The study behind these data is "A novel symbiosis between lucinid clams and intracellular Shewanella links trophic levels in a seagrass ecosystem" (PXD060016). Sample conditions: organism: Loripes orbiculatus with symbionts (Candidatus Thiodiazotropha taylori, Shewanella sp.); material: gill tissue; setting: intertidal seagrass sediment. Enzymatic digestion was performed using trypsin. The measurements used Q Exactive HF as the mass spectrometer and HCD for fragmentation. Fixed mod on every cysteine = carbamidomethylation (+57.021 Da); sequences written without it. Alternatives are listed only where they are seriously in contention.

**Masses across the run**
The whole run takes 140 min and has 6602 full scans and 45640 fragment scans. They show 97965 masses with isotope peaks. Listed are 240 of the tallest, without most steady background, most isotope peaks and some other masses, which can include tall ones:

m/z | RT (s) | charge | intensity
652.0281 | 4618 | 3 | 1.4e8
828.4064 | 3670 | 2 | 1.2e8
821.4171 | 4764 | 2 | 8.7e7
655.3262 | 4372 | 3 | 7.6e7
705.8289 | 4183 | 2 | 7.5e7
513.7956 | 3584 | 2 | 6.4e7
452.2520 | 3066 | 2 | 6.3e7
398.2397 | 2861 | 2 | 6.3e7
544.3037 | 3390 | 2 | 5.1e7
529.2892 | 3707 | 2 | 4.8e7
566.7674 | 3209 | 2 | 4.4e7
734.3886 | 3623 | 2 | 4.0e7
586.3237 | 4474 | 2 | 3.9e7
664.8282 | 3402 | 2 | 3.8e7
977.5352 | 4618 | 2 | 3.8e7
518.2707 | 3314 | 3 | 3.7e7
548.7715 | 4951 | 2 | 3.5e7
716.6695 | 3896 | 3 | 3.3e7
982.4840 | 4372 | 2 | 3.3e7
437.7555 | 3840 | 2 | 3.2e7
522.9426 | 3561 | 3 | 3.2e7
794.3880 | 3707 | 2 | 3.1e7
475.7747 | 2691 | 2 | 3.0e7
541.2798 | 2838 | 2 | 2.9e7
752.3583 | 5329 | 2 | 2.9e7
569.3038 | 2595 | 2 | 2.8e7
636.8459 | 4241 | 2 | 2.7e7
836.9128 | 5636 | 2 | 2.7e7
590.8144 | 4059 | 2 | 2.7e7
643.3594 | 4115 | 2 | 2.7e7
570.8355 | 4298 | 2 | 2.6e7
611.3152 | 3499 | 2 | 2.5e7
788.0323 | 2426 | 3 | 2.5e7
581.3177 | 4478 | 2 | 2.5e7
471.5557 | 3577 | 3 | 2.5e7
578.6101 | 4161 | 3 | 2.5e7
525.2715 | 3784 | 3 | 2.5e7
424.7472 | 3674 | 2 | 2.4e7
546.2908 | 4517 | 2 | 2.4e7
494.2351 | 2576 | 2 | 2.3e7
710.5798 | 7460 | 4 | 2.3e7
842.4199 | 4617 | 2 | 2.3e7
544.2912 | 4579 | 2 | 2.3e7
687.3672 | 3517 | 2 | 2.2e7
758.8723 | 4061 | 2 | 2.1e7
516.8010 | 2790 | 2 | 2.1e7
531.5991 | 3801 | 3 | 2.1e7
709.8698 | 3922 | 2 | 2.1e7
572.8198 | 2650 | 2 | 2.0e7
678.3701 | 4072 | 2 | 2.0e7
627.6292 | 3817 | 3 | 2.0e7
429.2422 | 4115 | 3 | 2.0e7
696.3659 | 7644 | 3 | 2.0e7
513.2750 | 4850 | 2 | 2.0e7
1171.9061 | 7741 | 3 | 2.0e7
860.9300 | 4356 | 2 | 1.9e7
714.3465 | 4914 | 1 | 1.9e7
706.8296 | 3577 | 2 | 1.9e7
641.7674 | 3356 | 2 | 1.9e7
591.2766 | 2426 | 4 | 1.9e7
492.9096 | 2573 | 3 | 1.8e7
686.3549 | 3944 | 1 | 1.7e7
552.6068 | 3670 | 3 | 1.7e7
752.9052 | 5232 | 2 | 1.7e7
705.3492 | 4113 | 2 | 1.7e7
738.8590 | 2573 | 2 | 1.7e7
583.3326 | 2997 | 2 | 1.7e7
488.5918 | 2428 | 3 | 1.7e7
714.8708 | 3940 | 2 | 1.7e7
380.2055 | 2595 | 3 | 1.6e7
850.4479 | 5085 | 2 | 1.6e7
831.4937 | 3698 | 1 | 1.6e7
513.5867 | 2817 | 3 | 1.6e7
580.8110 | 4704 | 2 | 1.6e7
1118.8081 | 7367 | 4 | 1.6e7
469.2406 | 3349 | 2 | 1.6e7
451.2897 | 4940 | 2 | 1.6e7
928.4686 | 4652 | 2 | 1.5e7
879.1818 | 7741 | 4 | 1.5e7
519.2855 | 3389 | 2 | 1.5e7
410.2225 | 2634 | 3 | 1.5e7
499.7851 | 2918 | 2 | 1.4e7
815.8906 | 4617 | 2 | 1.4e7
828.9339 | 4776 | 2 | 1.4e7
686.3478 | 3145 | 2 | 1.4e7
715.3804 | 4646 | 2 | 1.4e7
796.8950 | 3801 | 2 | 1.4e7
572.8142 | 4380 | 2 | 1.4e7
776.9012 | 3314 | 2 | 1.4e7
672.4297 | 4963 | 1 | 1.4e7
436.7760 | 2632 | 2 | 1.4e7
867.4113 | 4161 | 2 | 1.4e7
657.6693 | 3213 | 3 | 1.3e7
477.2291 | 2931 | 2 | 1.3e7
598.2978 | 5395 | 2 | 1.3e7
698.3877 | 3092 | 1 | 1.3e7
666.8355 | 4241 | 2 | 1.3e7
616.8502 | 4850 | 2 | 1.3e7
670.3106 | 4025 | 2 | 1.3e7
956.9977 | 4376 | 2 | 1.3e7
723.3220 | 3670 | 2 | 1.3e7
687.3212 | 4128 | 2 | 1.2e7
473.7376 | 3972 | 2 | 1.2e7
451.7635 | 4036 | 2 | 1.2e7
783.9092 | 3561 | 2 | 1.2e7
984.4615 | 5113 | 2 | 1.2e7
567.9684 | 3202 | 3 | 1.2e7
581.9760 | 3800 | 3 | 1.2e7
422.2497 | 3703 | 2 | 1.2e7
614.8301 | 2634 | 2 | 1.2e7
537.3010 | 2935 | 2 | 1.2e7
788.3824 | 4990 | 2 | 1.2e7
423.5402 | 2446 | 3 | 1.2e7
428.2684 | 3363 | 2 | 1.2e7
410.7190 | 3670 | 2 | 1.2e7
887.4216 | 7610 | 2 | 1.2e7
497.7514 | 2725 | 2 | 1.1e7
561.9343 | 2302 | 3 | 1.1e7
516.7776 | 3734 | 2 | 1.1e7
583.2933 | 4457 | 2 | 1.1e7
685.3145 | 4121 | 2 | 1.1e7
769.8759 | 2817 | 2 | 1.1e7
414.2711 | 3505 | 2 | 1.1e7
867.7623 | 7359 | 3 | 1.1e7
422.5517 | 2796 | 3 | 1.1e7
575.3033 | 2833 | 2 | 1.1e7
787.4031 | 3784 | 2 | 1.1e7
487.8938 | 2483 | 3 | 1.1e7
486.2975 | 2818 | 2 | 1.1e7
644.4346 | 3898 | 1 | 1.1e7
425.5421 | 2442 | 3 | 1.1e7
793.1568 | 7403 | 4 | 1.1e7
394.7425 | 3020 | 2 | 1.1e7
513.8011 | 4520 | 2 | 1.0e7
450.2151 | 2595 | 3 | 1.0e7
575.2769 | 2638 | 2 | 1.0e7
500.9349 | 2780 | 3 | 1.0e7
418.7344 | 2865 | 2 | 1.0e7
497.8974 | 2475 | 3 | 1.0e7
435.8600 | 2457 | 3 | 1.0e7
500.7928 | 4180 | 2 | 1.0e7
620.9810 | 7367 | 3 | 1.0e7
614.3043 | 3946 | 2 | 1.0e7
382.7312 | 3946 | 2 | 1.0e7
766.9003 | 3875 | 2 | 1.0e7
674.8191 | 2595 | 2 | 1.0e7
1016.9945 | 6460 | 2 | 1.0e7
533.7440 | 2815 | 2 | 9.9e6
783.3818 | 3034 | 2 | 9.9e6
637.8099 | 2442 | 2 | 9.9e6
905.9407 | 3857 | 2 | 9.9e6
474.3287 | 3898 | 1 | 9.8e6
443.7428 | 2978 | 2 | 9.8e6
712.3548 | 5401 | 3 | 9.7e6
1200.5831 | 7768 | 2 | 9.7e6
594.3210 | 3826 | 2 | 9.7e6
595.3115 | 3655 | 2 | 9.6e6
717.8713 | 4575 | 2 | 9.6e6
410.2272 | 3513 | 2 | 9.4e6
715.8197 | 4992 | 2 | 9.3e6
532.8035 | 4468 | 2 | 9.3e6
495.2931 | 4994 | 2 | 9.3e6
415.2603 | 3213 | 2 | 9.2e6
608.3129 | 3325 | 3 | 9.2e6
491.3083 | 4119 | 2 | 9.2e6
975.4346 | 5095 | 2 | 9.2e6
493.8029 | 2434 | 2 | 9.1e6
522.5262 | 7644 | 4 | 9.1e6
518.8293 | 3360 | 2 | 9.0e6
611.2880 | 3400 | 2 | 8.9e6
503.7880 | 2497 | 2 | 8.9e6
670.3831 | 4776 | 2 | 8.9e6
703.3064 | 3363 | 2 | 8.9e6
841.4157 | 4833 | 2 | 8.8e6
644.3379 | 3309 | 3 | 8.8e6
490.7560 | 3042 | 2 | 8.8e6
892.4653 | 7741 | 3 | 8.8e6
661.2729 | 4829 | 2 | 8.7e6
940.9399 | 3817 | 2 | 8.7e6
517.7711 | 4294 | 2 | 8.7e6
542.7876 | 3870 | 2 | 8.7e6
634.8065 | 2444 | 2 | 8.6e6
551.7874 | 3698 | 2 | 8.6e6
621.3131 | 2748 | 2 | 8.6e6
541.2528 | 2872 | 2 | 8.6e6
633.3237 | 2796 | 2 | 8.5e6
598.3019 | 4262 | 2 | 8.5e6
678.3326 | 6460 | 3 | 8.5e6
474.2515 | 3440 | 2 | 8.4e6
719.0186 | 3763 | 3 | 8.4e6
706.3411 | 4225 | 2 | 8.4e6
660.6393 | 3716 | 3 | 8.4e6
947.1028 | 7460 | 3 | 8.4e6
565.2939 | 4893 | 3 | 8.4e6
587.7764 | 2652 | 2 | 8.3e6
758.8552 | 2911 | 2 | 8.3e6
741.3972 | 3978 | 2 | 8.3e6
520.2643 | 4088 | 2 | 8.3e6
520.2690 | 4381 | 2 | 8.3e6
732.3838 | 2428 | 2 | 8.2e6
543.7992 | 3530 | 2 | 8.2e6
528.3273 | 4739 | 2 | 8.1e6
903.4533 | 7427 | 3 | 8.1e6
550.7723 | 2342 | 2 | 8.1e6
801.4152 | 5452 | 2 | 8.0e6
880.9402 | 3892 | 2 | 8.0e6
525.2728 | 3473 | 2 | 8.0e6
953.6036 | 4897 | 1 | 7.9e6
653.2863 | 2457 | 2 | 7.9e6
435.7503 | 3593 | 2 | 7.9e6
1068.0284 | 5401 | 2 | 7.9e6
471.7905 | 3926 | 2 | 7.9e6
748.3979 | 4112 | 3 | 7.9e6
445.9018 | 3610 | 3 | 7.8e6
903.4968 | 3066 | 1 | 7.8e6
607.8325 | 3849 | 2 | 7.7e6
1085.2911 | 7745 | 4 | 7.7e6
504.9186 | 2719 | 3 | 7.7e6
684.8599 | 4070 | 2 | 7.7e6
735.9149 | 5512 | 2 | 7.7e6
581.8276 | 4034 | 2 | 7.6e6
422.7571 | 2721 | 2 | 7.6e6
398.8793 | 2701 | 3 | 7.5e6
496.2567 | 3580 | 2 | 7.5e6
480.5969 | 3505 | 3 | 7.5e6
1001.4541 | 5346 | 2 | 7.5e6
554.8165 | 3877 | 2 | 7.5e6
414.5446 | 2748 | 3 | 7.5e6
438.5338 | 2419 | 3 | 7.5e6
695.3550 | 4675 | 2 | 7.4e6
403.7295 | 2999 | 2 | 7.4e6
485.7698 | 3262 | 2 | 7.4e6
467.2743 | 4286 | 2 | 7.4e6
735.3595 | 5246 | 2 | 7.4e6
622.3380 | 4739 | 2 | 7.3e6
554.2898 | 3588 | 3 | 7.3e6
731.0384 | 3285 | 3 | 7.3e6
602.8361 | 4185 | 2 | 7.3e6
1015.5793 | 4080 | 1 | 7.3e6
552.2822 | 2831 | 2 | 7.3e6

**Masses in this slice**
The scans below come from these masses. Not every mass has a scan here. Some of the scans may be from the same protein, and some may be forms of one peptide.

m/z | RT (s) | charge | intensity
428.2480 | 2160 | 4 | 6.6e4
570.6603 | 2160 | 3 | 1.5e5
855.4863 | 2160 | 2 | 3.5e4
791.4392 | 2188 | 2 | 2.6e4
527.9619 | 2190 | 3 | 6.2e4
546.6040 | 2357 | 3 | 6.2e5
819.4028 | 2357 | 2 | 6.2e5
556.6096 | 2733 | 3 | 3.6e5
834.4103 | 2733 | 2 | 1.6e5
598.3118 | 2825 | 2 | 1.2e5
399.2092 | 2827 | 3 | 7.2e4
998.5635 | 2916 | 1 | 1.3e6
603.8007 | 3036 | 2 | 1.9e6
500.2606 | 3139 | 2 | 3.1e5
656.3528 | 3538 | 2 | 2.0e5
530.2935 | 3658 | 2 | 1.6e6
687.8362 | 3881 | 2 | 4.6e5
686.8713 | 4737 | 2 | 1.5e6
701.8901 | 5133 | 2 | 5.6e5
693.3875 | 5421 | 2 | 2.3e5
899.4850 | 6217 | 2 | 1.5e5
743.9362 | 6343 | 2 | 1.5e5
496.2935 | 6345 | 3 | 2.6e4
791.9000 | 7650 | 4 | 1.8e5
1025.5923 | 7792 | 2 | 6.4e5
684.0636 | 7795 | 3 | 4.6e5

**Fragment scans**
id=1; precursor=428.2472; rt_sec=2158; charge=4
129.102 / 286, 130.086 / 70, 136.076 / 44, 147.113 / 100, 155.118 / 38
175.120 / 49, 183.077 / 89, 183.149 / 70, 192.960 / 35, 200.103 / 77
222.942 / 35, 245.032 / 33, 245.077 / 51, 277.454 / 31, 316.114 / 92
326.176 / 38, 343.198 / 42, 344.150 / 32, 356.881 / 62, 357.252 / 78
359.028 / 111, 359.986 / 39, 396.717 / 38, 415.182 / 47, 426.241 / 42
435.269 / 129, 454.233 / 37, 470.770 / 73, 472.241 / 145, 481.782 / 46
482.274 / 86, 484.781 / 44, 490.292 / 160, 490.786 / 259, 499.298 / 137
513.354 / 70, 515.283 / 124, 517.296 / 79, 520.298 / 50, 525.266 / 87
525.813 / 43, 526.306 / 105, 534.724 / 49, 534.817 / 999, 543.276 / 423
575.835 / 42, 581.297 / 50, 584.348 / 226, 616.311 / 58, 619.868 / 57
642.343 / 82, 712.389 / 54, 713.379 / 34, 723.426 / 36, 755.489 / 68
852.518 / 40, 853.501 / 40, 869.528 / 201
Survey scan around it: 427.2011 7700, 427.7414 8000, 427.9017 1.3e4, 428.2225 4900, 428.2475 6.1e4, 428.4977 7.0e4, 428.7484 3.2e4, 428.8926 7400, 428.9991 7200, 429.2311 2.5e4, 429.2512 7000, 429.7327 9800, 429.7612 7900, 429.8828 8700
Suggested sequence: KVDEAVAQNNKRPIK
How sure: very high
Alternative assignments: none
Protein: Small ribosomal subunit protein uS19 (rpsS, A0A9E4N5J0, Candidatus Thiodiazotropha)
Assignments: [(147.113, "y1"), (357.252, "y3"), (513.354, "y4"), (755.489, "y6"), (869.528, "y7"), (435.269, "y7 2+"), (499.298, "y8 2+"), (534.817, "y9 2+"), (356.881, "y9 3+"), (584.348, "y10 2+"), (619.868, "y11 2+"), (343.198, "b3"), (472.241, "b4"), (543.276, "b5"), (642.343, "b6"), (713.379, "b7"), (129.102, "y1-H2O"), (130.086, "y1-NH3"), (490.786, "y8-NH3 2+"), (526.306, "y9-NH3 2+"), (575.835, "y10-NH3 2+"), (326.176, "b3-NH3"), (454.233, "b4-H2O"), (525.266, "b5-H2O"), (515.283, "a5"), (200.103, "internal AQ"), (245.077, "internal DE"), (316.114, "internal DEA"), (415.182, "internal VDEA")]

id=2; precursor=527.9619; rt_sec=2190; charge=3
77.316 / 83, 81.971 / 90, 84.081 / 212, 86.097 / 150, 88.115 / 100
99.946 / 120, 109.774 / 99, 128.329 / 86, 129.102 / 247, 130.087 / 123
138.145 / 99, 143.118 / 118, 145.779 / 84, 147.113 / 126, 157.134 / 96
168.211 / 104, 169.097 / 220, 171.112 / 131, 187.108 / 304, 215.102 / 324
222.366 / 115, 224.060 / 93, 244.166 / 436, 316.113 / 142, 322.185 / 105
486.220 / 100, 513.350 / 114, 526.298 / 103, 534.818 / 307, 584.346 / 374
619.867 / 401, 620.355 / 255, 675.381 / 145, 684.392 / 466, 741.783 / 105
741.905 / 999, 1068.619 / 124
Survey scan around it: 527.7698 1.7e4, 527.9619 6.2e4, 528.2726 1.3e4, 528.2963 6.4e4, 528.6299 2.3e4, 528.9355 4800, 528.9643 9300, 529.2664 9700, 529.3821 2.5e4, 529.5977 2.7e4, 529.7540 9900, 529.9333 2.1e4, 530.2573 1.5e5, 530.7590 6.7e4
Compared with scan 1, this peptide measures about 128.10 Da lighter. Shared peaks include that scan's y1, y4, y9 2+, y10 2+ and y11 2+. Shifted by that mass: that scan's b3 to 215.102 (b2 here).
Suggested sequence: VDEAVAQNNKRPIK
How sure: very high
Alternative assignments: none
Protein: Small ribosomal subunit protein uS19 (rpsS, A0A9E4N5J0, Candidatus Thiodiazotropha)
Assignments: [(147.113, "y1"), (513.350, "y4"), (1068.619, "y9"), (534.818, "y9 2+"), (584.346, "y10 2+"), (619.867, "y11 2+"), (684.392, "y12 2+"), (741.905, "y13 2+"), (215.102, "b2"), (129.102, "y1-H2O"), (130.087, "y1-NH3"), (526.298, "y9-NH3 2+"), (675.381, "y12-H2O 2+"), (187.108, "a2"), (143.118, "internal AV-CO"), (171.112, "internal AV"), (316.113, "internal DEA"), (84.081, "imm. K-NH3"), (86.097, "imm. L/I")]

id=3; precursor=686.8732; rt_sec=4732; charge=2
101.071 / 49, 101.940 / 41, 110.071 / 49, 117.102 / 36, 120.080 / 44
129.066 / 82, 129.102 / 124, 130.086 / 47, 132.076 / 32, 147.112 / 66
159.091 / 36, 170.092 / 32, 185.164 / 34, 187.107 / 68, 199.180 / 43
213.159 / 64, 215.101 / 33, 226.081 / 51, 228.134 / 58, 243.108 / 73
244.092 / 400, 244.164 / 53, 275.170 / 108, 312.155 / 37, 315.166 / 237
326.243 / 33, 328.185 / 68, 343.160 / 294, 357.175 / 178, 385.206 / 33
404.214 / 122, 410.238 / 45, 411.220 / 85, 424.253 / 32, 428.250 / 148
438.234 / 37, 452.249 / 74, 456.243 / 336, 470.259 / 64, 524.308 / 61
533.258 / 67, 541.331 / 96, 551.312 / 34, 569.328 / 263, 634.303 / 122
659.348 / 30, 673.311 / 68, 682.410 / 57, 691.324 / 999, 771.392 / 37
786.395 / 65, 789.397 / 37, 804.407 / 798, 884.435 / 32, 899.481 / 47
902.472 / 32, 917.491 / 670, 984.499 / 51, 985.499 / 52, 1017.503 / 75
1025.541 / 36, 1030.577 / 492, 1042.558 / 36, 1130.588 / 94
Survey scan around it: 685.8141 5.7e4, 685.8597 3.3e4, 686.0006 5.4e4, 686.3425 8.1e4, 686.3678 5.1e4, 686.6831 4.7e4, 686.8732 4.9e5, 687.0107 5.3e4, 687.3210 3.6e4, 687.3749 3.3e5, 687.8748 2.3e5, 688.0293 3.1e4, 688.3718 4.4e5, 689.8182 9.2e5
Suggested sequence: GADVLILGTEEGAK
How sure: very high
Alternative assignments: none
Protein: Ribose-5-phosphate isomerase A (rpiA, A0A9E4U0Q5, Candidatus Thiodiazotropha)
Assignments: [(147.112, "y1"), (275.170, "y3"), (404.214, "y4"), (533.258, "y5"), (634.303, "y6"), (691.324, "y7"), (804.407, "y8"), (917.491, "y9"), (1030.577, "y10"), (129.066, "b2"), (244.092, "b3"), (343.160, "b4"), (456.243, "b5"), (569.328, "b6"), (682.410, "b7"), (129.102, "y1-H2O"), (130.086, "y1-NH3"), (673.311, "y7-H2O"), (786.395, "y8-H2O"), (899.481, "y9-H2O"), (226.081, "b3-H2O"), (438.234, "b5-H2O"), (551.312, "b6-H2O"), (101.071, "a2"), (315.166, "a4"), (428.250, "a5"), (541.331, "a6"), (185.164, "internal VL-CO"), (187.107, "internal DV-CO"), (213.159, "internal VL"), (215.101, "internal DV"), (326.243, "internal VLI"), (328.185, "internal DVL")]

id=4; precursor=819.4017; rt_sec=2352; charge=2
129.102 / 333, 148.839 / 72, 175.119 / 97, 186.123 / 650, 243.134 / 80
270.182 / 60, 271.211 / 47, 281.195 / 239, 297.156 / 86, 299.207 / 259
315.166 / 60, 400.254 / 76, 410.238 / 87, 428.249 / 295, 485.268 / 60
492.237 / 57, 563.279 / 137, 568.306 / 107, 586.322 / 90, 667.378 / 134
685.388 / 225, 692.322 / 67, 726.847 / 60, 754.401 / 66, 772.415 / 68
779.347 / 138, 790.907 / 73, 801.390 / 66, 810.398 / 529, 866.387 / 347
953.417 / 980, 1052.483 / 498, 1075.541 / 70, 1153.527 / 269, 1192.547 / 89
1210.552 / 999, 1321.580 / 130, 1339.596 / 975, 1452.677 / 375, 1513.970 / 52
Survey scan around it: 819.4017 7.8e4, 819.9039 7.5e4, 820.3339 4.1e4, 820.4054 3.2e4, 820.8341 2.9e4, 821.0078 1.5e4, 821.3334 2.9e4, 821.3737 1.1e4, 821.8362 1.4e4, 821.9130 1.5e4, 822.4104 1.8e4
Suggested sequence: GKIEGTVSSSEASTER
How sure: very high
Alternative assignments: none
Protein: Ribose-5-phosphate isomerase A (rpiA, A0A9E4U0Q5, Candidatus Thiodiazotropha)
Assignments: [(175.119, "y1"), (492.237, "y4"), (563.279, "y5"), (692.322, "y6"), (779.347, "y7"), (866.387, "y8"), (953.417, "y9"), (1052.483, "y10"), (1153.527, "y11"), (1210.552, "y12"), (1339.596, "y13"), (1452.677, "y14"), (726.847, "y14 2+"), (790.907, "y15 2+"), (186.123, "b2"), (299.207, "b3"), (428.249, "b4"), (485.268, "b5"), (586.322, "b6"), (685.388, "b7"), (772.415, "b8"), (1075.541, "b11"), (1192.547, "y12-H2O"), (1321.580, "y13-H2O"), (281.195, "b3-H2O"), (410.238, "b4-H2O"), (568.306, "b6-H2O"), (667.378, "b7-H2O"), (754.401, "b8-H2O"), (271.211, "a3"), (400.254, "a4"), (810.398, "precursor-H2O 2+"), (243.134, "internal IE")]

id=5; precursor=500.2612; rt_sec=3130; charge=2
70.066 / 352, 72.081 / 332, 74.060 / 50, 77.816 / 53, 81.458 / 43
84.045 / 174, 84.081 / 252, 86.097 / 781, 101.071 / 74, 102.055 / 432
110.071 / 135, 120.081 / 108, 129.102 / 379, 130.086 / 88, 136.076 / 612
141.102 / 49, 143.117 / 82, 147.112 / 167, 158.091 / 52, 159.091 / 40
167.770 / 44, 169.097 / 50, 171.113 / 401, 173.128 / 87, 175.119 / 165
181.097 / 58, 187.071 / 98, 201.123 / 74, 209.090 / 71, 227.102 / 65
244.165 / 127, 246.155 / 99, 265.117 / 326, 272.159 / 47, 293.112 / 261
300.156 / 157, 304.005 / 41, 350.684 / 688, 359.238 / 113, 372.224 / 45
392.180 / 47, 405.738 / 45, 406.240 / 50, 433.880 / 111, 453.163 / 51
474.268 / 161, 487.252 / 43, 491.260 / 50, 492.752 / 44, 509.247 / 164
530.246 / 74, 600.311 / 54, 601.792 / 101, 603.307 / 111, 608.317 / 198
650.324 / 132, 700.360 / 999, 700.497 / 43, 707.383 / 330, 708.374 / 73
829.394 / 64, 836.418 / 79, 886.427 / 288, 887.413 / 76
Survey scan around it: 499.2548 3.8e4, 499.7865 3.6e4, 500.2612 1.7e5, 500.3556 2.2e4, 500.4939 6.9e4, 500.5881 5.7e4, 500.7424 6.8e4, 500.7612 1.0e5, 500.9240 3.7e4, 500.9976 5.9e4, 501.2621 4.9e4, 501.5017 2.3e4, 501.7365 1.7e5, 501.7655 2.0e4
Suggested sequence: LGEPEDIAR
How sure: very high
Alternative assignments: none
Protein: Acetoacetyl-CoA reductase (phbB, A0A9E4P854, Candidatus Thiodiazotropha)
Assignments: [(175.119, "y1"), (246.155, "y2"), (359.238, "y3"), (474.268, "y4"), (603.307, "y5"), (700.360, "y6"), (350.684, "y6 2+"), (829.394, "y7"), (886.427, "y8"), (171.113, "b2"), (300.156, "b3"), (158.091, "y1-NH3"), (143.117, "a2"), (272.159, "a3"), (491.260, "precursor-H2O 2+"), (187.071, "internal GE"), (209.090, "internal EP-H2O"), (227.102, "internal EP"), (70.066, "imm. P"), (84.045, "imm. E-H2O"), (86.097, "imm. L/I"), (102.055, "imm. E")]

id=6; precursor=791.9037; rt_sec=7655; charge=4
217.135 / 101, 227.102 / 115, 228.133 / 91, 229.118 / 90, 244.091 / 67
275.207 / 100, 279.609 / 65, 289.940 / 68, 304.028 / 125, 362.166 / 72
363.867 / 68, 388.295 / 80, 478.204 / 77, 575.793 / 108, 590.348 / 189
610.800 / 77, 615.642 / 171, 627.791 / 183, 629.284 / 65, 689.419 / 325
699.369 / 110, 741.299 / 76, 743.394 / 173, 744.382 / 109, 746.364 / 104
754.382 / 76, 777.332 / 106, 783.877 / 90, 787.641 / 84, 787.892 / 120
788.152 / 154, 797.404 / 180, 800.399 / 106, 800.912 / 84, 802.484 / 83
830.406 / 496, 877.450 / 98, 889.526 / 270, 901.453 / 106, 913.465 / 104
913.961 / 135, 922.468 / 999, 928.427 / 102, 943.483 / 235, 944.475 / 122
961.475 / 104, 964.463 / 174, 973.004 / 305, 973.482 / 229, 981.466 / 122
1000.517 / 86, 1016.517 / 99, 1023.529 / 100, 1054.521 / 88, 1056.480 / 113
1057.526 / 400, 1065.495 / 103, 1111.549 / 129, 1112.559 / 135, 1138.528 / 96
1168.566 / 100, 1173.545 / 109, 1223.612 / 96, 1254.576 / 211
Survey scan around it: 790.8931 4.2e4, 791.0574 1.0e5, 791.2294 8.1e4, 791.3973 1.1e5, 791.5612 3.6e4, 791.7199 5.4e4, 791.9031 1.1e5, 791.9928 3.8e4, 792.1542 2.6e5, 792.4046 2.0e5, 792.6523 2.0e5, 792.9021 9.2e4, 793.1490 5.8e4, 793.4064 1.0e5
Suggested sequence: GVADKDIMINYTPFGHSDWQSIVSDIKK
How sure: high
Alternative assignments: none
Protein: Urea ABC transporter substrate-binding protein (urtA, A0A9E4N7A1, Candidatus Thiodiazotropha)
Assignments: [(275.207, "y2"), (388.295, "y3"), (590.348, "y5"), (689.419, "y6"), (889.526, "y8"), (800.399, "y14 2+"), (922.468, "y16 2+"), (973.004, "y17 2+"), (1054.521, "y18 2+"), (1111.549, "y19 2+"), (228.133, "b3"), (699.369, "b7"), (830.406, "b8"), (943.483, "b9"), (1057.526, "b10"), (610.800, "b11 2+"), (981.466, "b18 2+"), (1138.528, "b20 2+"), (913.465, "y16-H2O 2+"), (913.961, "y16-NH3 2+"), (964.463, "y17-NH3 2+"), (1065.495, "b19-H2O 2+"), (1173.545, "b21-NH3 2+"), (787.641, "precursor-NH3 4+"), (229.118, "internal DI"), (787.892, "precursor-NH3 4+ isotope")]

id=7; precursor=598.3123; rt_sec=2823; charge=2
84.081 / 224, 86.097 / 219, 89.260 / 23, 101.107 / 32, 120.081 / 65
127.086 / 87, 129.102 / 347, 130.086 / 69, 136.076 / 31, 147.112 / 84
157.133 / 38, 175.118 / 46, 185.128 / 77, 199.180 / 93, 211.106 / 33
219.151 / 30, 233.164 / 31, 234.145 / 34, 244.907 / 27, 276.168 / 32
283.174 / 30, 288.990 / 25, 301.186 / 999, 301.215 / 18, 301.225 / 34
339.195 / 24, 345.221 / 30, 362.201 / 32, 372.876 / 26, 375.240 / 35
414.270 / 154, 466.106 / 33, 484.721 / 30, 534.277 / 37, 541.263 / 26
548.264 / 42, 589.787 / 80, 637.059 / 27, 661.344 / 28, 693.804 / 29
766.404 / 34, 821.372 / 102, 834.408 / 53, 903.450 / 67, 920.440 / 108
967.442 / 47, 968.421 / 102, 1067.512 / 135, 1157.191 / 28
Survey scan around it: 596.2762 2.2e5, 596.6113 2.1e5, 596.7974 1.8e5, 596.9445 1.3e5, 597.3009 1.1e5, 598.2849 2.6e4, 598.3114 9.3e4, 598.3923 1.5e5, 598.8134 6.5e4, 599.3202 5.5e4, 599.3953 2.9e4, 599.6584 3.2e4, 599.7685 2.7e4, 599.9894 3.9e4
Suggested sequence: KFVCIADQSK
How sure: very high
Alternative assignments: none
Protein: Ribose-5-phosphate isomerase A (rpiA, A0A9E4U0Q5, Candidatus Thiodiazotropha)
Assignments: [(147.112, "y1"), (234.145, "y2"), (362.201, "y3"), (548.264, "y5"), (661.344, "y6"), (821.372, "y7"), (920.440, "y8"), (1067.512, "y9"), (276.168, "b2"), (375.240, "b3"), (834.408, "b7"), (129.102, "y1-H2O"), (130.086, "y1-NH3"), (101.107, "a1"), (589.787, "precursor-NH3 2+"), (84.081, "imm. K-NH3"), (86.097, "imm. L/I"), (120.081, "imm. F")]

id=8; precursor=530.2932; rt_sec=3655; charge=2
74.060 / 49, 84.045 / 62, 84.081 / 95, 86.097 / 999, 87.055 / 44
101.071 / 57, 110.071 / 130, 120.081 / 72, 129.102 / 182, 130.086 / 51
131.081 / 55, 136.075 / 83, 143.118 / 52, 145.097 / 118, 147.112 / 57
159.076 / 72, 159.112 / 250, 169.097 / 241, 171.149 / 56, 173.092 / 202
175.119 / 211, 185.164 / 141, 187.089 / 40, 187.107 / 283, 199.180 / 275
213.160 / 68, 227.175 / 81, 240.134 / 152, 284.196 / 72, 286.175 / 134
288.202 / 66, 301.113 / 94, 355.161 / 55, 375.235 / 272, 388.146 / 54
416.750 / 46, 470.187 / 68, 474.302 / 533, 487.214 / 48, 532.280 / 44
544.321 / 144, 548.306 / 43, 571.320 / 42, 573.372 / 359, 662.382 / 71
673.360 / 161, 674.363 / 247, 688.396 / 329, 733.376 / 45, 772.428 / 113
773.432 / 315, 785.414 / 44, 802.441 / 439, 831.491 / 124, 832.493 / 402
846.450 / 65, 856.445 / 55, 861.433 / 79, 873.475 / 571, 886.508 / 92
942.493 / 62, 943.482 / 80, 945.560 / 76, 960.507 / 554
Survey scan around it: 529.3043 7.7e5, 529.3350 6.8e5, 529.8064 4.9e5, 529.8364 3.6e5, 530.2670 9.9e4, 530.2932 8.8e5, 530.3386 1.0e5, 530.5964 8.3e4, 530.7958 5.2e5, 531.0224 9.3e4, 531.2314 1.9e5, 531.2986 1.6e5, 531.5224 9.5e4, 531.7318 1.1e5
Suggested sequence: VSANDVVSIR
How sure: very high
Alternative assignments: none
Protein: Small ribosomal subunit protein uS4 (rpsD, A0A1S2TWM5, Shewanella algae)
Assignments: [(175.119, "y1"), (288.202, "y2"), (375.235, "y3"), (474.302, "y4"), (573.372, "y5"), (688.396, "y6"), (802.441, "y7"), (873.475, "y8"), (960.507, "y9"), (187.107, "b2"), (487.214, "b5"), (785.414, "y7-NH3"), (856.445, "y8-NH3"), (942.493, "y9-H2O"), (943.482, "y9-NH3"), (169.097, "b2-H2O"), (240.134, "b3-H2O"), (355.161, "b4-NH3"), (470.187, "b5-NH3"), (159.112, "a2"), (131.081, "internal SA-CO"), (159.076, "internal SA"), (301.113, "internal AND"), (388.146, "internal SAND"), (86.097, "imm. L/I"), (87.055, "imm. N")]
Apparently also in the isolation window: TAIVEGLAQR [z=2] - b2 173.092, b3 286.175, y5 544.321, y6 673.360, y7 772.428

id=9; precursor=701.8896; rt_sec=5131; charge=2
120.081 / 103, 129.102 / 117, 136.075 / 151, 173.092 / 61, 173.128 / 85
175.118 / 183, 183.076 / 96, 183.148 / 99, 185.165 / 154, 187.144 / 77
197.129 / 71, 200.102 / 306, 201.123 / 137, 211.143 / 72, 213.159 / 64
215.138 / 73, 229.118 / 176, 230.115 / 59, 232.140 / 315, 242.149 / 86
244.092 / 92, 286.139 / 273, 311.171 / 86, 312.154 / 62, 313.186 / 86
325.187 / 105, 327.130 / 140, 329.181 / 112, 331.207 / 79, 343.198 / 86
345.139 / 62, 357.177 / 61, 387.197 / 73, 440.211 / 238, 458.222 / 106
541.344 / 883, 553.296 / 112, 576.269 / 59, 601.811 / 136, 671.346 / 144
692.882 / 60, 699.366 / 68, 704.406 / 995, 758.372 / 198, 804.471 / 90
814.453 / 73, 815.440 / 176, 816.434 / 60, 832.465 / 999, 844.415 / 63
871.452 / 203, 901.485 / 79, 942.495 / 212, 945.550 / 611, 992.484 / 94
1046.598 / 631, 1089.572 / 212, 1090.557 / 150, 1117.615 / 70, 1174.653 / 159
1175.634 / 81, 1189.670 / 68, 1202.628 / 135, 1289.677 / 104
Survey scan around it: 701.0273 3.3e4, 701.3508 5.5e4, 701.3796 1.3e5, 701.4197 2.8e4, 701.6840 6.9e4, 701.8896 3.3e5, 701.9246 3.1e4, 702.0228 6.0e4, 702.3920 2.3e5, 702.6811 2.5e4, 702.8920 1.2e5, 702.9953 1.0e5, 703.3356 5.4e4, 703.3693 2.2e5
Suggested sequence: LDGATLQYPLVGR
How sure: very high
Alternative assignments: none
Protein: Small ribosomal subunit protein uS5 (rpsE, A0A9E4P432, Candidatus Thiodiazotropha)
Assignments: [(175.118, "y1"), (232.140, "y2"), (331.207, "y3"), (541.344, "y5"), (704.406, "y6"), (832.465, "y7"), (945.550, "y8"), (1046.598, "y9"), (1174.653, "y11"), (1289.677, "y12"), (229.118, "b2"), (286.139, "b3"), (357.177, "b4"), (458.222, "b5"), (699.366, "b7"), (815.440, "y7-NH3"), (440.211, "b5-H2O"), (553.296, "b6-H2O"), (844.415, "b8-H2O"), (201.123, "a2"), (329.181, "a4"), (692.882, "precursor-H2O 2+"), (173.092, "internal AT"), (183.148, "internal PL-CO"), (185.165, "internal LV-CO"), (187.144, "internal TL-CO"), (197.129, "internal TL-H2O"), (211.143, "internal PL"), (213.159, "internal LV"), (215.138, "internal TL"), (230.115, "internal GAT"), (242.149, "internal LQ"), (244.092, "internal DGA"), (325.187, "internal TLQ-H2O"), (343.198, "internal TLQ"), (345.139, "internal DGAT"), (136.075, "imm. Y")]

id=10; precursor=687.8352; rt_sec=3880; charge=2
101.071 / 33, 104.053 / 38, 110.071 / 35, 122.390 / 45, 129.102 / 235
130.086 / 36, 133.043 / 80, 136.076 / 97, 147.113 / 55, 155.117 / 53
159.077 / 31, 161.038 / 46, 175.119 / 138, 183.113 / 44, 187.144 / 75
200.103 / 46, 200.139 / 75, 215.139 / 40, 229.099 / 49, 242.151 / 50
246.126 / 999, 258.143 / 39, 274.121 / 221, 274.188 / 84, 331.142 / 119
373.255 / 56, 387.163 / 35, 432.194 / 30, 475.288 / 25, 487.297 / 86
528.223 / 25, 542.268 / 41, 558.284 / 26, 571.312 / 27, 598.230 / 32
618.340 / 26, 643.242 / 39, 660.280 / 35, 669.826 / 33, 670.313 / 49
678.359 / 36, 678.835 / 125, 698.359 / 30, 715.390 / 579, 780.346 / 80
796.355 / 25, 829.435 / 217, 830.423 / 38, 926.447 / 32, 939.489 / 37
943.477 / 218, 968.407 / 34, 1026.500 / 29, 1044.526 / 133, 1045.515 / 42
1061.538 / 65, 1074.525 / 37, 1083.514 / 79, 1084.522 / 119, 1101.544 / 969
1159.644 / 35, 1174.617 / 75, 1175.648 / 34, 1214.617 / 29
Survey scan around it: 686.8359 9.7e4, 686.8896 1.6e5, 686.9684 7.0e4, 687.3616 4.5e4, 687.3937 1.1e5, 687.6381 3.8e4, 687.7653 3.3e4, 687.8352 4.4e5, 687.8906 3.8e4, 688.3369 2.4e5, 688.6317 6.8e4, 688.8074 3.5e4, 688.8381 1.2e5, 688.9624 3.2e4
Suggested sequence: CIGTNNPMNVVR
How sure: very high
Alternative assignments: none
Protein: Small ribosomal subunit protein uS5 (rpsE, A0A9E4P432, Candidatus Thiodiazotropha)
Assignments: [(175.119, "y1"), (274.188, "y2"), (373.255, "y3"), (487.297, "y4"), (618.340, "y5"), (715.390, "y6"), (829.435, "y7"), (943.477, "y8"), (1044.526, "y9"), (1101.544, "y10"), (1214.617, "y11"), (274.121, "b2"), (331.142, "b3"), (432.194, "b4"), (660.280, "b6"), (698.359, "y6-NH3"), (926.447, "y8-NH3"), (1084.522, "y10-NH3"), (542.268, "y10-H2O 2+"), (528.223, "b5-H2O"), (643.242, "b6-NH3"), (133.043, "a1"), (246.126, "a2"), (678.835, "precursor-H2O 2+"), (159.077, "internal GT"), (229.099, "internal PM"), (387.163, "internal GTNN"), (104.053, "imm. M")]

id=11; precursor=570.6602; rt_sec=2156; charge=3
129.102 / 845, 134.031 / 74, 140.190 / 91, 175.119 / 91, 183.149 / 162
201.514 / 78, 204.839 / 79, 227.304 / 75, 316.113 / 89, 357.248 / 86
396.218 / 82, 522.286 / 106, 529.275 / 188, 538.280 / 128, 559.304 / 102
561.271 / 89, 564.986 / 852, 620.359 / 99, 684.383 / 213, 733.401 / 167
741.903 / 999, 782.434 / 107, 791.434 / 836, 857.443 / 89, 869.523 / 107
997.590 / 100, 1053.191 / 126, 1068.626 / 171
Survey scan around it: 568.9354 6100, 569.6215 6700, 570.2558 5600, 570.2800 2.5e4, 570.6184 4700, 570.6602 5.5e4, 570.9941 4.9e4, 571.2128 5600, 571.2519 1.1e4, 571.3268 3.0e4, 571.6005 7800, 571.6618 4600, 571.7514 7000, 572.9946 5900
Compared with scan 2, the neutral mass is about 128.09 Da heavier. Shared peaks include scan 2's y9, y12 2+ and y13 2+.
Suggested sequence: KVDEAVAQNNKRPIK
How sure: very high
Alternative assignments: none
Protein: Small ribosomal subunit protein uS19 (rpsS, A0A9E4N5J0, Candidatus Thiodiazotropha)
Assignments: [(357.248, "y3"), (869.523, "y7"), (997.590, "y8"), (1068.626, "y9"), (684.383, "y12 2+"), (741.903, "y13 2+"), (791.434, "y14 2+"), (782.434, "b14 2+"), (129.102, "y1-H2O"), (733.401, "y13-NH3 2+"), (564.986, "precursor-NH3 3+"), (316.113, "internal DEA")]

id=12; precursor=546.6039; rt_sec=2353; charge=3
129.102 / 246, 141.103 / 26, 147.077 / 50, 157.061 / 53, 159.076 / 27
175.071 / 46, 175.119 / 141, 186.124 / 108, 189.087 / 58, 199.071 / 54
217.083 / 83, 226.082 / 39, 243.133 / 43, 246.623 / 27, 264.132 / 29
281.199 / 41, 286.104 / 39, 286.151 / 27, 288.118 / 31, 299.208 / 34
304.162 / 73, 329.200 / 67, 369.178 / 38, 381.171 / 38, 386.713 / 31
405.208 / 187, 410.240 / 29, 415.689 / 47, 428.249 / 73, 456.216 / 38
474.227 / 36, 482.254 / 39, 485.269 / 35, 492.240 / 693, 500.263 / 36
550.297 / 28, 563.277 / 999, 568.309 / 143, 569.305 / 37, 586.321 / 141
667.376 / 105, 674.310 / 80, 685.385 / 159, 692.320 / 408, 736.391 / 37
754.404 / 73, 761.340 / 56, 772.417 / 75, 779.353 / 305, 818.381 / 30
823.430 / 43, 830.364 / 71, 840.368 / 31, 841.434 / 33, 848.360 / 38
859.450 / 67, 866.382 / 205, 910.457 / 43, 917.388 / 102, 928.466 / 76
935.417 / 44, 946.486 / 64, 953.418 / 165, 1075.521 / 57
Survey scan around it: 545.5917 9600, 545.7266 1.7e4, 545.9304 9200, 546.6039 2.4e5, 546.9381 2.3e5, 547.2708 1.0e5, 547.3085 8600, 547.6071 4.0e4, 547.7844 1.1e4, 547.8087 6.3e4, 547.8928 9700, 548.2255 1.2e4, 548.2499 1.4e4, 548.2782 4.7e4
Same neutral mass as scan 4, in a different charge state and at about the same time. Recurring here: that scan's b11, y1, y4, y5, y6, y7, y8 and y9.
Suggested sequence: GKIEGTVSSSEASTER
How sure: very high
Alternative assignments: none
Protein: Ribose-5-phosphate isomerase A (rpiA, A0A9E4U0Q5, Candidatus Thiodiazotropha)
Assignments: [(175.119, "y1"), (304.162, "y2"), (405.208, "y3"), (492.240, "y4"), (246.623, "y4 2+"), (563.277, "y5"), (692.320, "y6"), (779.353, "y7"), (866.382, "y8"), (953.418, "y9"), (186.124, "b2"), (299.208, "b3"), (428.249, "b4"), (485.269, "b5"), (586.321, "b6"), (685.385, "b7"), (772.417, "b8"), (386.713, "b8 2+"), (859.450, "b9"), (946.486, "b10"), (1075.521, "b11"), (286.151, "y2-H2O"), (474.227, "y4-H2O"), (674.310, "y6-H2O"), (761.340, "y7-H2O"), (381.171, "y7-H2O 2+"), (281.199, "b3-H2O"), (141.103, "b3-H2O 2+"), (410.240, "b4-H2O"), (568.309, "b6-H2O"), (667.376, "b7-H2O"), (754.404, "b8-H2O"), (841.434, "b9-H2O"), (928.466, "b10-H2O"), (147.077, "internal SS-CO"), (157.061, "internal SS-H2O"), (159.076, "internal GT"), (175.071, "internal SS"), (189.087, "internal ST"), (199.071, "internal SE-H2O"), (217.083, "internal SE"), (243.133, "internal IE"), (288.118, "internal EGT")]

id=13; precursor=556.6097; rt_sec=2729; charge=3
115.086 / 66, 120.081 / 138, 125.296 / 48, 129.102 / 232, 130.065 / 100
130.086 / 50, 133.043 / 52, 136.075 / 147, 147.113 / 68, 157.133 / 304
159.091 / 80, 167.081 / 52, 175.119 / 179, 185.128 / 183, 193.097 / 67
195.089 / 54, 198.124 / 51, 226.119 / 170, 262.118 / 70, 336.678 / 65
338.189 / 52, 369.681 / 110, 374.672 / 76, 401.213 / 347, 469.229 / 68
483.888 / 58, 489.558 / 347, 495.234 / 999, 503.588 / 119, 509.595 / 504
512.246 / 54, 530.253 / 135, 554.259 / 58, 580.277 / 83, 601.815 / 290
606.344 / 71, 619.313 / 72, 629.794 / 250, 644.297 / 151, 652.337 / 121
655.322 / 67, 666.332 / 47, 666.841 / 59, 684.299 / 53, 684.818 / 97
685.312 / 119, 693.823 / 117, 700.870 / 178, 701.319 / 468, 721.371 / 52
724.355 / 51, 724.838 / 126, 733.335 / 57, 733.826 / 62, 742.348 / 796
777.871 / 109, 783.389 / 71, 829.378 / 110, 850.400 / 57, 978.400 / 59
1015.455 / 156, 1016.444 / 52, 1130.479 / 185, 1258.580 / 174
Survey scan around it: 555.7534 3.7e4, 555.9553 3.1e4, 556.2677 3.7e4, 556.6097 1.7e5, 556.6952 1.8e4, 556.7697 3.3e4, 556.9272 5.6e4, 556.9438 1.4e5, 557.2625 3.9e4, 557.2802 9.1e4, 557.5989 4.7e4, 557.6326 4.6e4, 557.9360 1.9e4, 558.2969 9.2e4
Suggested sequence: LAPQKDWQGNEPER
How sure: very high
Alternative assignments: none
Assignments: [(175.119, "y1"), (401.213, "y3"), (530.253, "y4"), (644.297, "y5"), (701.319, "y6"), (829.378, "y7"), (1015.455, "y8"), (1130.479, "y9"), (1258.580, "y10"), (629.794, "y10 2+"), (693.823, "y11 2+"), (742.348, "y12 2+"), (495.234, "y12 3+"), (777.871, "y13 2+"), (185.128, "b2"), (512.246, "y4-H2O"), (684.299, "y6-NH3"), (684.818, "y11-H2O 2+"), (685.312, "y11-NH3 2+"), (157.133, "a2"), (198.124, "internal PQ-CO"), (226.119, "internal PQ"), (655.322, "internal PQKDW"), (159.091, "imm. W")]

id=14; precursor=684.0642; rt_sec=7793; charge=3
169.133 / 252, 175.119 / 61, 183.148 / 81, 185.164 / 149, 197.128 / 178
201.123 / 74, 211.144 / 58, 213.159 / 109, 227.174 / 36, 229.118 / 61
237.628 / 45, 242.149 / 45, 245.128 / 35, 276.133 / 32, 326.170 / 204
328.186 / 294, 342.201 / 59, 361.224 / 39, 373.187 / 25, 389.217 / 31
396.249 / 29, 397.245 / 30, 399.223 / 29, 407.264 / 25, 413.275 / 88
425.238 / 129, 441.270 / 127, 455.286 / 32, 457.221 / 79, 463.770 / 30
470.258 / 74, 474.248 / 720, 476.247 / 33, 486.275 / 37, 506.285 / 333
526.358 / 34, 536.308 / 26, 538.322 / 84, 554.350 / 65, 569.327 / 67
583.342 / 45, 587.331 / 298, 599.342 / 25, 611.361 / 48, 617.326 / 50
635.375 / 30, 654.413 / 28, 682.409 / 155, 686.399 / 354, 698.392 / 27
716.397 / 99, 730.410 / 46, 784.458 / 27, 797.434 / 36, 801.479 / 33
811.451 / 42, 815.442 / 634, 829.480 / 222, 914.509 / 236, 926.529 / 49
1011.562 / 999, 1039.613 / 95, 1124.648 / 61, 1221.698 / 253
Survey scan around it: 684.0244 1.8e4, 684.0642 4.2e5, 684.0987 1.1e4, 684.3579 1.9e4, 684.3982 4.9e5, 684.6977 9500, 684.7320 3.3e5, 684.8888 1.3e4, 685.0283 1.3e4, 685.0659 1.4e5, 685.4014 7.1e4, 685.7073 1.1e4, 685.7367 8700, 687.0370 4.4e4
Suggested sequence: LVDILGAFPLPVEVIPMAR
How sure: very high
Alternative assignments: none
Protein: Ribose-5-phosphate isomerase A (rpiA, A0A9E4U0Q5, Candidatus Thiodiazotropha)
Assignments: [(175.119, "y1"), (474.248, "y4"), (237.628, "y4 2+"), (587.331, "y5"), (686.399, "y6"), (815.442, "y7"), (914.509, "y8"), (1011.562, "y9"), (506.285, "y9 2+"), (1124.648, "y10"), (1221.698, "y11"), (213.159, "b2"), (328.186, "b3"), (441.270, "b4"), (554.350, "b5"), (682.409, "b7"), (829.480, "b8"), (926.529, "b9"), (1039.613, "b10"), (457.221, "y4-NH3"), (797.434, "y7-H2O"), (399.223, "y7-H2O 2+"), (185.164, "a2"), (413.275, "a4"), (526.358, "a5"), (654.413, "a7"), (801.479, "a8"), (169.133, "internal PV-CO"), (183.148, "internal PL-CO"), (197.128, "internal PV"), (201.123, "internal DI-CO"), (211.144, "internal PL"), (227.174, "internal IL"), (229.118, "internal DI"), (242.149, "internal LGA"), (245.128, "internal FP"), (276.133, "internal GAF"), (326.170, "internal PVE"), (342.201, "internal DIL"), (373.187, "internal GAFP"), (389.217, "internal LGAF"), (407.264, "internal PLPV"), (425.238, "internal PVEV"), (536.308, "internal PLPVE"), (538.322, "internal PVEVI"), (635.375, "internal PLPVEV")]

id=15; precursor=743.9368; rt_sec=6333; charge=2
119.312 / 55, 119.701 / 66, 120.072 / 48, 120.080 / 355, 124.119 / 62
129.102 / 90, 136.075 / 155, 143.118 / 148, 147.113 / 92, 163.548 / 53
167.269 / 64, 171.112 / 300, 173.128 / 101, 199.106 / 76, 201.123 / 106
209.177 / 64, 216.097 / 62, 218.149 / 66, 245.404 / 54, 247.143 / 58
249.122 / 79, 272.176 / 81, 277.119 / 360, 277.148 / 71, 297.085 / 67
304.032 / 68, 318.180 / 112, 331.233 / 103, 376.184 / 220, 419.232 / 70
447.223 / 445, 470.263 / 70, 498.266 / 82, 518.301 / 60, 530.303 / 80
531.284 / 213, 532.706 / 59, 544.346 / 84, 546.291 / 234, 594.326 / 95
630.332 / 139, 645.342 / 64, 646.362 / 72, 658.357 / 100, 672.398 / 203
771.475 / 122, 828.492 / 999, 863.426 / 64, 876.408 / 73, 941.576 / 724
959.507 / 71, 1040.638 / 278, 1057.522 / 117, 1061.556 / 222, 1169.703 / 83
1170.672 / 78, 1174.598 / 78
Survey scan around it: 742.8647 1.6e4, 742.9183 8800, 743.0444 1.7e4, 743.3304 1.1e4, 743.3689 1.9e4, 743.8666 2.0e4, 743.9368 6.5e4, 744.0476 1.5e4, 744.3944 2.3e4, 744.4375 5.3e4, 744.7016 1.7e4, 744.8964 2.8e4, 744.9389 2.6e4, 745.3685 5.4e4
Suggested sequence: AVFEVLGVQNVLAK
How sure: very high
Alternative assignments: none
Protein: Small ribosomal subunit protein uS5 (rpsE, A0A9E4P432, Candidatus Thiodiazotropha)
Assignments: [(147.113, "y1"), (218.149, "y2"), (331.233, "y3"), (544.346, "y5"), (672.398, "y6"), (771.475, "y7"), (828.492, "y8"), (941.576, "y9"), (1040.638, "y10"), (171.112, "b2"), (318.180, "b3"), (447.223, "b4"), (546.291, "b5"), (129.102, "y1-H2O"), (201.123, "y2-NH3"), (143.118, "a2"), (247.143, "internal VF"), (249.122, "internal FE-CO"), (277.119, "internal FE"), (376.184, "internal VFE"), (120.080, "imm. F")]

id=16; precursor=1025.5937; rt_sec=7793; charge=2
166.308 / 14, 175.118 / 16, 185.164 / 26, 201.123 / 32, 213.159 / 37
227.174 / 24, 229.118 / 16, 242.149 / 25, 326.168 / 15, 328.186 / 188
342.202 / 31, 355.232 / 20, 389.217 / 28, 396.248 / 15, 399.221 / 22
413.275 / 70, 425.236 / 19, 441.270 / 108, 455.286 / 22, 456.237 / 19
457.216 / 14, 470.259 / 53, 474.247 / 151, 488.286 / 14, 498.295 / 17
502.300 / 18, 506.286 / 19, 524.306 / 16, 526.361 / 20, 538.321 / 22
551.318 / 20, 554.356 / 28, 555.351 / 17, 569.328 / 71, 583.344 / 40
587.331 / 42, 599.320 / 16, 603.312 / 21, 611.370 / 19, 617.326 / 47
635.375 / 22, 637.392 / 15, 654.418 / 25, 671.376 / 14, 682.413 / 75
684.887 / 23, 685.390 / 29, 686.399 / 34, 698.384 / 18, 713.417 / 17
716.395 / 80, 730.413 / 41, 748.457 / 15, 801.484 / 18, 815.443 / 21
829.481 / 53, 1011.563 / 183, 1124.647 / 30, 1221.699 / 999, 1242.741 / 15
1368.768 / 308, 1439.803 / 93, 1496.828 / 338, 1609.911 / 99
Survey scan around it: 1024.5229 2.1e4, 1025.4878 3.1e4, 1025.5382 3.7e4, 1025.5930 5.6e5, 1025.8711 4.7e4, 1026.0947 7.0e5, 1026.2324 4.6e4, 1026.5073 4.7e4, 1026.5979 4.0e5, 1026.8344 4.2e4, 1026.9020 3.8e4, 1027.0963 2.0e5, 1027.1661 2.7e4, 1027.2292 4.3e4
The same neutral mass as scan 14, at another charge and at about the same time. Shared peaks include that scan's y4, y5, y6, y7, y9, y9 2+, y10 and y11.
Suggested sequence: LVDILGAFPLPVEVIPMAR
How sure: very high
Alternative assignments: none
Protein: Ribose-5-phosphate isomerase A (rpiA, A0A9E4U0Q5, Candidatus Thiodiazotropha)
Assignments: [(175.118, "y1"), (474.247, "y4"), (587.331, "y5"), (686.399, "y6"), (815.443, "y7"), (1011.563, "y9"), (506.286, "y9 2+"), (1124.647, "y10"), (1221.699, "y11"), (1368.768, "y12"), (684.887, "y12 2+"), (1439.803, "y13"), (1496.828, "y14"), (1609.911, "y15"), (213.159, "b2"), (328.186, "b3"), (441.270, "b4"), (554.356, "b5"), (611.370, "b6"), (682.413, "b7"), (829.481, "b8"), (456.237, "y4-H2O"), (185.164, "a2"), (413.275, "a4"), (526.361, "a5"), (654.418, "a7"), (801.484, "a8"), (201.123, "internal DI-CO"), (227.174, "internal IL"), (229.118, "internal DI"), (242.149, "internal LGA"), (326.168, "internal PVE"), (342.202, "internal DIL"), (355.232, "internal ILGA"), (389.217, "internal LGAF"), (399.221, "internal DILG"), (425.236, "internal PVEV"), (538.321, "internal PVEVI"), (635.375, "internal PLPVEV"), (685.390, "y12 2+ isotope")]

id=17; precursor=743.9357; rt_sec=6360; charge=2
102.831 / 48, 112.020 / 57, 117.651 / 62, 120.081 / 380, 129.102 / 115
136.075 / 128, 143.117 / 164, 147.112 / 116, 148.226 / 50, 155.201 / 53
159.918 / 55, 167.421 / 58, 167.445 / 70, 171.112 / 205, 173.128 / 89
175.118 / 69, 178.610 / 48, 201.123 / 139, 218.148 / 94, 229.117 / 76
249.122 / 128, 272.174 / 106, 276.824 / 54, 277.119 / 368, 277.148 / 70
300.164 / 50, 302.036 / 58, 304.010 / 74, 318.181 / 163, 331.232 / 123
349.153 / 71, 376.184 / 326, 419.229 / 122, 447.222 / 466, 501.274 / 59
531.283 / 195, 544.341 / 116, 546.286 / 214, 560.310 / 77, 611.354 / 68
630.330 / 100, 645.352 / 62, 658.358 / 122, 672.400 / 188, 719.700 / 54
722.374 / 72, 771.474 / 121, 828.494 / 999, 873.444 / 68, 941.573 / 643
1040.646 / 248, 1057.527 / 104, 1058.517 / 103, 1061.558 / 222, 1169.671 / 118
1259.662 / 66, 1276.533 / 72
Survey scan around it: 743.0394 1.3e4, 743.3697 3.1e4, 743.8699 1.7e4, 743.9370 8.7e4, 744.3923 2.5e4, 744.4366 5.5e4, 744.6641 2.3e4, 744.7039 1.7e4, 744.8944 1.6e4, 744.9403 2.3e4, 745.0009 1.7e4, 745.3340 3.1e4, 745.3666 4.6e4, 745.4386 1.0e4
The same precursor as scan 15 and at about the same time. Shared peaks include scan 15's y2, y3, y5, y6, y7, y8, y9 and y10.
Suggested sequence: AVFEVLGVQNVLAK
How sure: very high
Alternative assignments: none
Protein: Small ribosomal subunit protein uS5 (rpsE, A0A9E4P432, Candidatus Thiodiazotropha)
Assignments: [(147.112, "y1"), (218.148, "y2"), (331.232, "y3"), (544.341, "y5"), (672.400, "y6"), (771.474, "y7"), (828.494, "y8"), (941.573, "y9"), (1040.646, "y10"), (1169.671, "y11"), (171.112, "b2"), (318.181, "b3"), (447.222, "b4"), (546.286, "b5"), (129.102, "y1-H2O"), (201.123, "y2-NH3"), (300.164, "b3-H2O"), (143.117, "a2"), (419.229, "a4"), (229.117, "internal EV"), (249.122, "internal FE-CO"), (277.119, "internal FE"), (376.184, "internal VFE"), (120.081, "imm. F")]

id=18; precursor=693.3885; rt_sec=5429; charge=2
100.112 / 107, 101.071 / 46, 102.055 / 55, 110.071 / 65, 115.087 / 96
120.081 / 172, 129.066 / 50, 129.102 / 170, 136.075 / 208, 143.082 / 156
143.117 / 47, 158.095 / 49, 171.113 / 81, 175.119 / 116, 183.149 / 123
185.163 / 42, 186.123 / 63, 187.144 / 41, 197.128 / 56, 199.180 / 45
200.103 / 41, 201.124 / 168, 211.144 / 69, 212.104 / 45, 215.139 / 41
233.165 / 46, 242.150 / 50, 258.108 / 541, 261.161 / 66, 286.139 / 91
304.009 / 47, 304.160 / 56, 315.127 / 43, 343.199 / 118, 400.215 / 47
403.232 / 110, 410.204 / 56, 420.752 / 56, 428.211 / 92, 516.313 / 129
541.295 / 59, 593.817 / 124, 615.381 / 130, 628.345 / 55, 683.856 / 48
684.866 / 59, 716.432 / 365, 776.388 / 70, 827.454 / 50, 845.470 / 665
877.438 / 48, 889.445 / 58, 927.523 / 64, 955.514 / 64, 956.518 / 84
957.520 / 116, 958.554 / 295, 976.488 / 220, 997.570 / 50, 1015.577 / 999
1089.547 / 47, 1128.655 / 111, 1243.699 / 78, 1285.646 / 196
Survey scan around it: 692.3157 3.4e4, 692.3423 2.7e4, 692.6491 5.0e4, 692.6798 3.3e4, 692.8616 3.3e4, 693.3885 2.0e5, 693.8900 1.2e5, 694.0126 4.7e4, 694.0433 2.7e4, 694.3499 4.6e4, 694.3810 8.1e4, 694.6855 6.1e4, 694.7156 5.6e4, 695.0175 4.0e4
Suggested sequence: AADLGLETVIVER
How sure: very high
Alternative assignments: none
Protein: Dihydrolipoyl dehydrogenase (lpdA, A0A2T3GXR3, Shewanella algae)
Assignments: [(175.119, "y1"), (304.160, "y2"), (403.232, "y3"), (516.313, "y4"), (615.381, "y5"), (716.432, "y6"), (845.470, "y7"), (958.554, "y8"), (1015.577, "y9"), (1128.655, "y10"), (1243.699, "y11"), (143.082, "b2"), (258.108, "b3"), (428.211, "b5"), (541.295, "b6"), (158.095, "y1-NH3"), (827.454, "y7-H2O"), (997.570, "y9-H2O"), (410.204, "b5-H2O"), (115.087, "a2"), (400.215, "a5"), (684.866, "precursor-NH3 2+"), (143.117, "internal LG-CO"), (171.113, "internal LG"), (201.124, "internal TV"), (286.139, "internal DLG"), (102.055, "imm. E")]

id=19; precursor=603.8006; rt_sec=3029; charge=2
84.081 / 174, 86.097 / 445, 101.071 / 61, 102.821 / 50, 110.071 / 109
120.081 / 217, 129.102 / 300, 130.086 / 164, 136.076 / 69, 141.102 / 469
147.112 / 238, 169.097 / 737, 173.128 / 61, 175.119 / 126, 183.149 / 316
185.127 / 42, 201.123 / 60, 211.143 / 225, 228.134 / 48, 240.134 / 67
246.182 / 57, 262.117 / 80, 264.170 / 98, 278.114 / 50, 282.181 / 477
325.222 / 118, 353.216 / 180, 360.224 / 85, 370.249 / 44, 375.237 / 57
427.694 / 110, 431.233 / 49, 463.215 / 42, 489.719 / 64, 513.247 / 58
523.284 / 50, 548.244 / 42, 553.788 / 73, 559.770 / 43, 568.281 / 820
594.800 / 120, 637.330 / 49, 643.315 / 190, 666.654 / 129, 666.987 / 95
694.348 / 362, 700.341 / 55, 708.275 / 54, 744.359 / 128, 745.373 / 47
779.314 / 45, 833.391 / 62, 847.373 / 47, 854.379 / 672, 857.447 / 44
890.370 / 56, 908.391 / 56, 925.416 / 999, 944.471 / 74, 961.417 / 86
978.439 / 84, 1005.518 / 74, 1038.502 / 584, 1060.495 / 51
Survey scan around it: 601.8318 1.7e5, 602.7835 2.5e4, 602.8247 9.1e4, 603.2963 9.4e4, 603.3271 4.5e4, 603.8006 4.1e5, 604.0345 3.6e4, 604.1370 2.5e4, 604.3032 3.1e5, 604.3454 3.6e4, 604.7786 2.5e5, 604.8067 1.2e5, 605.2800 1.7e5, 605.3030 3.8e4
Suggested sequence: APLACGNYNVK
How sure: very high
Alternative assignments: none
Protein: Urea ABC transporter substrate-binding protein (urtA, A0A9E4N7A1, Candidatus Thiodiazotropha)
Assignments: [(147.112, "y1"), (246.182, "y2"), (360.224, "y3"), (523.284, "y4"), (637.330, "y5"), (694.348, "y6"), (854.379, "y7"), (427.694, "y7 2+"), (925.416, "y8"), (463.215, "y8 2+"), (1038.502, "y9"), (568.281, "y10 2+"), (169.097, "b2"), (282.181, "b3"), (353.216, "b4"), (513.247, "b5"), (847.373, "b8"), (961.417, "b9"), (129.102, "y1-H2O"), (130.086, "y1-NH3"), (908.391, "y8-NH3"), (559.770, "y10-NH3 2+"), (264.170, "b3-H2O"), (141.102, "a2"), (325.222, "a4"), (594.800, "precursor-H2O 2+"), (183.149, "internal PL-CO"), (185.127, "internal LA"), (211.143, "internal PL"), (278.114, "internal NY"), (84.081, "imm. K-NH3"), (86.097, "imm. L/I"), (136.076, "imm. Y")]
Apparently also in the isolation window: FNSLTPDQQR [z=2] - y1 175.119, b2 262.117, y3 431.233, y5 643.315, y6 744.359, y7 857.447, y8 944.471

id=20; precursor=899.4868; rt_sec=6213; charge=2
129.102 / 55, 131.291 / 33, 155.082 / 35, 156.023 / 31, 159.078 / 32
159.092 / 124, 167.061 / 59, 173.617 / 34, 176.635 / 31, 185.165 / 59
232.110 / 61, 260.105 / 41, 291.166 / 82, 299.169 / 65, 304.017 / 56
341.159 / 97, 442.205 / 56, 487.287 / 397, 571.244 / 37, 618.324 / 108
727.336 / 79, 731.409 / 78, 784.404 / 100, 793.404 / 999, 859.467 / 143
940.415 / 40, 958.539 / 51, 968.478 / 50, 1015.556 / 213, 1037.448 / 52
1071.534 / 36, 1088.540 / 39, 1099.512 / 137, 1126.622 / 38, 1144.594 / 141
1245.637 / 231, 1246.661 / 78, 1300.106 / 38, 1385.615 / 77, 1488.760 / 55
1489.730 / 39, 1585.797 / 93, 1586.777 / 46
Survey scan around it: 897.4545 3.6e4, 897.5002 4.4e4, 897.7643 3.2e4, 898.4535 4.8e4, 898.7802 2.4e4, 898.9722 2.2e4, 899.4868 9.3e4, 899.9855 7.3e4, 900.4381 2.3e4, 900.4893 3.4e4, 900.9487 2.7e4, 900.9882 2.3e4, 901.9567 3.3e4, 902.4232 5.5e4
Suggested sequence: VIPGWTEGVQLMPVGSK
How sure: very high
Alternative assignments: none
Assignments: [(291.166, "y3"), (487.287, "y5"), (618.324, "y6"), (731.409, "y7"), (859.467, "y8"), (958.539, "y9"), (1015.556, "y10"), (1144.594, "y11"), (1245.637, "y12"), (1488.760, "y14"), (1585.797, "y15"), (793.404, "y15 2+"), (129.102, "y1-H2O"), (784.404, "y15-H2O 2+"), (185.165, "a2"), (155.082, "internal PG"), (341.159, "internal PGW"), (442.205, "internal PGWT"), (571.244, "internal PGWTE"), (159.092, "imm. W")]

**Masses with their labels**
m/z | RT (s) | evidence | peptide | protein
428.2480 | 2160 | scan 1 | KVDEAVAQNNKRPIK | rpsS
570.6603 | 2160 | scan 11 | KVDEAVAQNNKRPIK | rpsS
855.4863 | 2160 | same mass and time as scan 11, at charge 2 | KVDEAVAQNNKRPIK | rpsS
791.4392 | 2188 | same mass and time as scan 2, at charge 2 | VDEAVAQNNKRPIK | rpsS
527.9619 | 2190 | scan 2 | VDEAVAQNNKRPIK | rpsS
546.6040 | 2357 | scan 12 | GKIEGTVSSSEASTER | rpiA
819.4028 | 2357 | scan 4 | GKIEGTVSSSEASTER | rpiA
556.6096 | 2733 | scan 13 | LAPQKDWQGNEPER | -
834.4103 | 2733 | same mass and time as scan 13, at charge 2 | LAPQKDWQGNEPER | -
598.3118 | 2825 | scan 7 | KFVCIADQSK | rpiA
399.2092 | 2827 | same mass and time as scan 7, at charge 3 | KFVCIADQSK | rpiA
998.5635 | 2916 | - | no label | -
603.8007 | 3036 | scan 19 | APLACGNYNVK | urtA
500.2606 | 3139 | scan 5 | LGEPEDIAR | phbB
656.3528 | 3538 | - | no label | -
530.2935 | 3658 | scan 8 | VSANDVVSIR | rpsD
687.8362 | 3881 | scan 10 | CIGTNNPMNVVR | rpsE
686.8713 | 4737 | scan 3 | GADVLILGTEEGAK | rpiA
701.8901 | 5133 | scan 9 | LDGATLQYPLVGR | rpsE
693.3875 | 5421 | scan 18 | AADLGLETVIVER | lpdA
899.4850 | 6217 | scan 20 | VIPGWTEGVQLMPVGSK | -
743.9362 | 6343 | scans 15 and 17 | AVFEVLGVQNVLAK | rpsE
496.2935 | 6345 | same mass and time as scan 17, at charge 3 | AVFEVLGVQNVLAK | rpsE
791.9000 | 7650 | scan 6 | GVADKDIMINYTPFGHSDWQSIVSDIKK | urtA
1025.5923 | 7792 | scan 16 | LVDILGAFPLPVEVIPMAR | rpiA
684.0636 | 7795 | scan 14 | LVDILGAFPLPVEVIPMAR | rpiA

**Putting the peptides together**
- Scans 1, 2 and 11: 2 peptides of Small ribosomal subunit protein uS19 (rpsS, A0A9E4N5J0, Candidatus Thiodiazotropha). These scans cover residues 18-32 of its 90 residues.
- Scans 3, 4, 7, 12, 14 and 16: 4 peptides of Ribose-5-phosphate isomerase A (rpiA, A0A9E4U0Q5, Candidatus Thiodiazotropha). These scans cover residues 43-58, 111-139 and 201-214 of its 219 residues.
- Scans 6 and 19: 2 peptides of Urea ABC transporter substrate-binding protein (urtA, A0A9E4N7A1, Candidatus Thiodiazotropha). These scans cover residues 194-221 and 413-423 of its 433 residues.
- Scans 9, 10, 15 and 17: 3 peptides of Small ribosomal subunit protein uS5 (rpsE, A0A9E4P432, Candidatus Thiodiazotropha). These scans cover residues 78-90 and 115-140 of its 168 residues.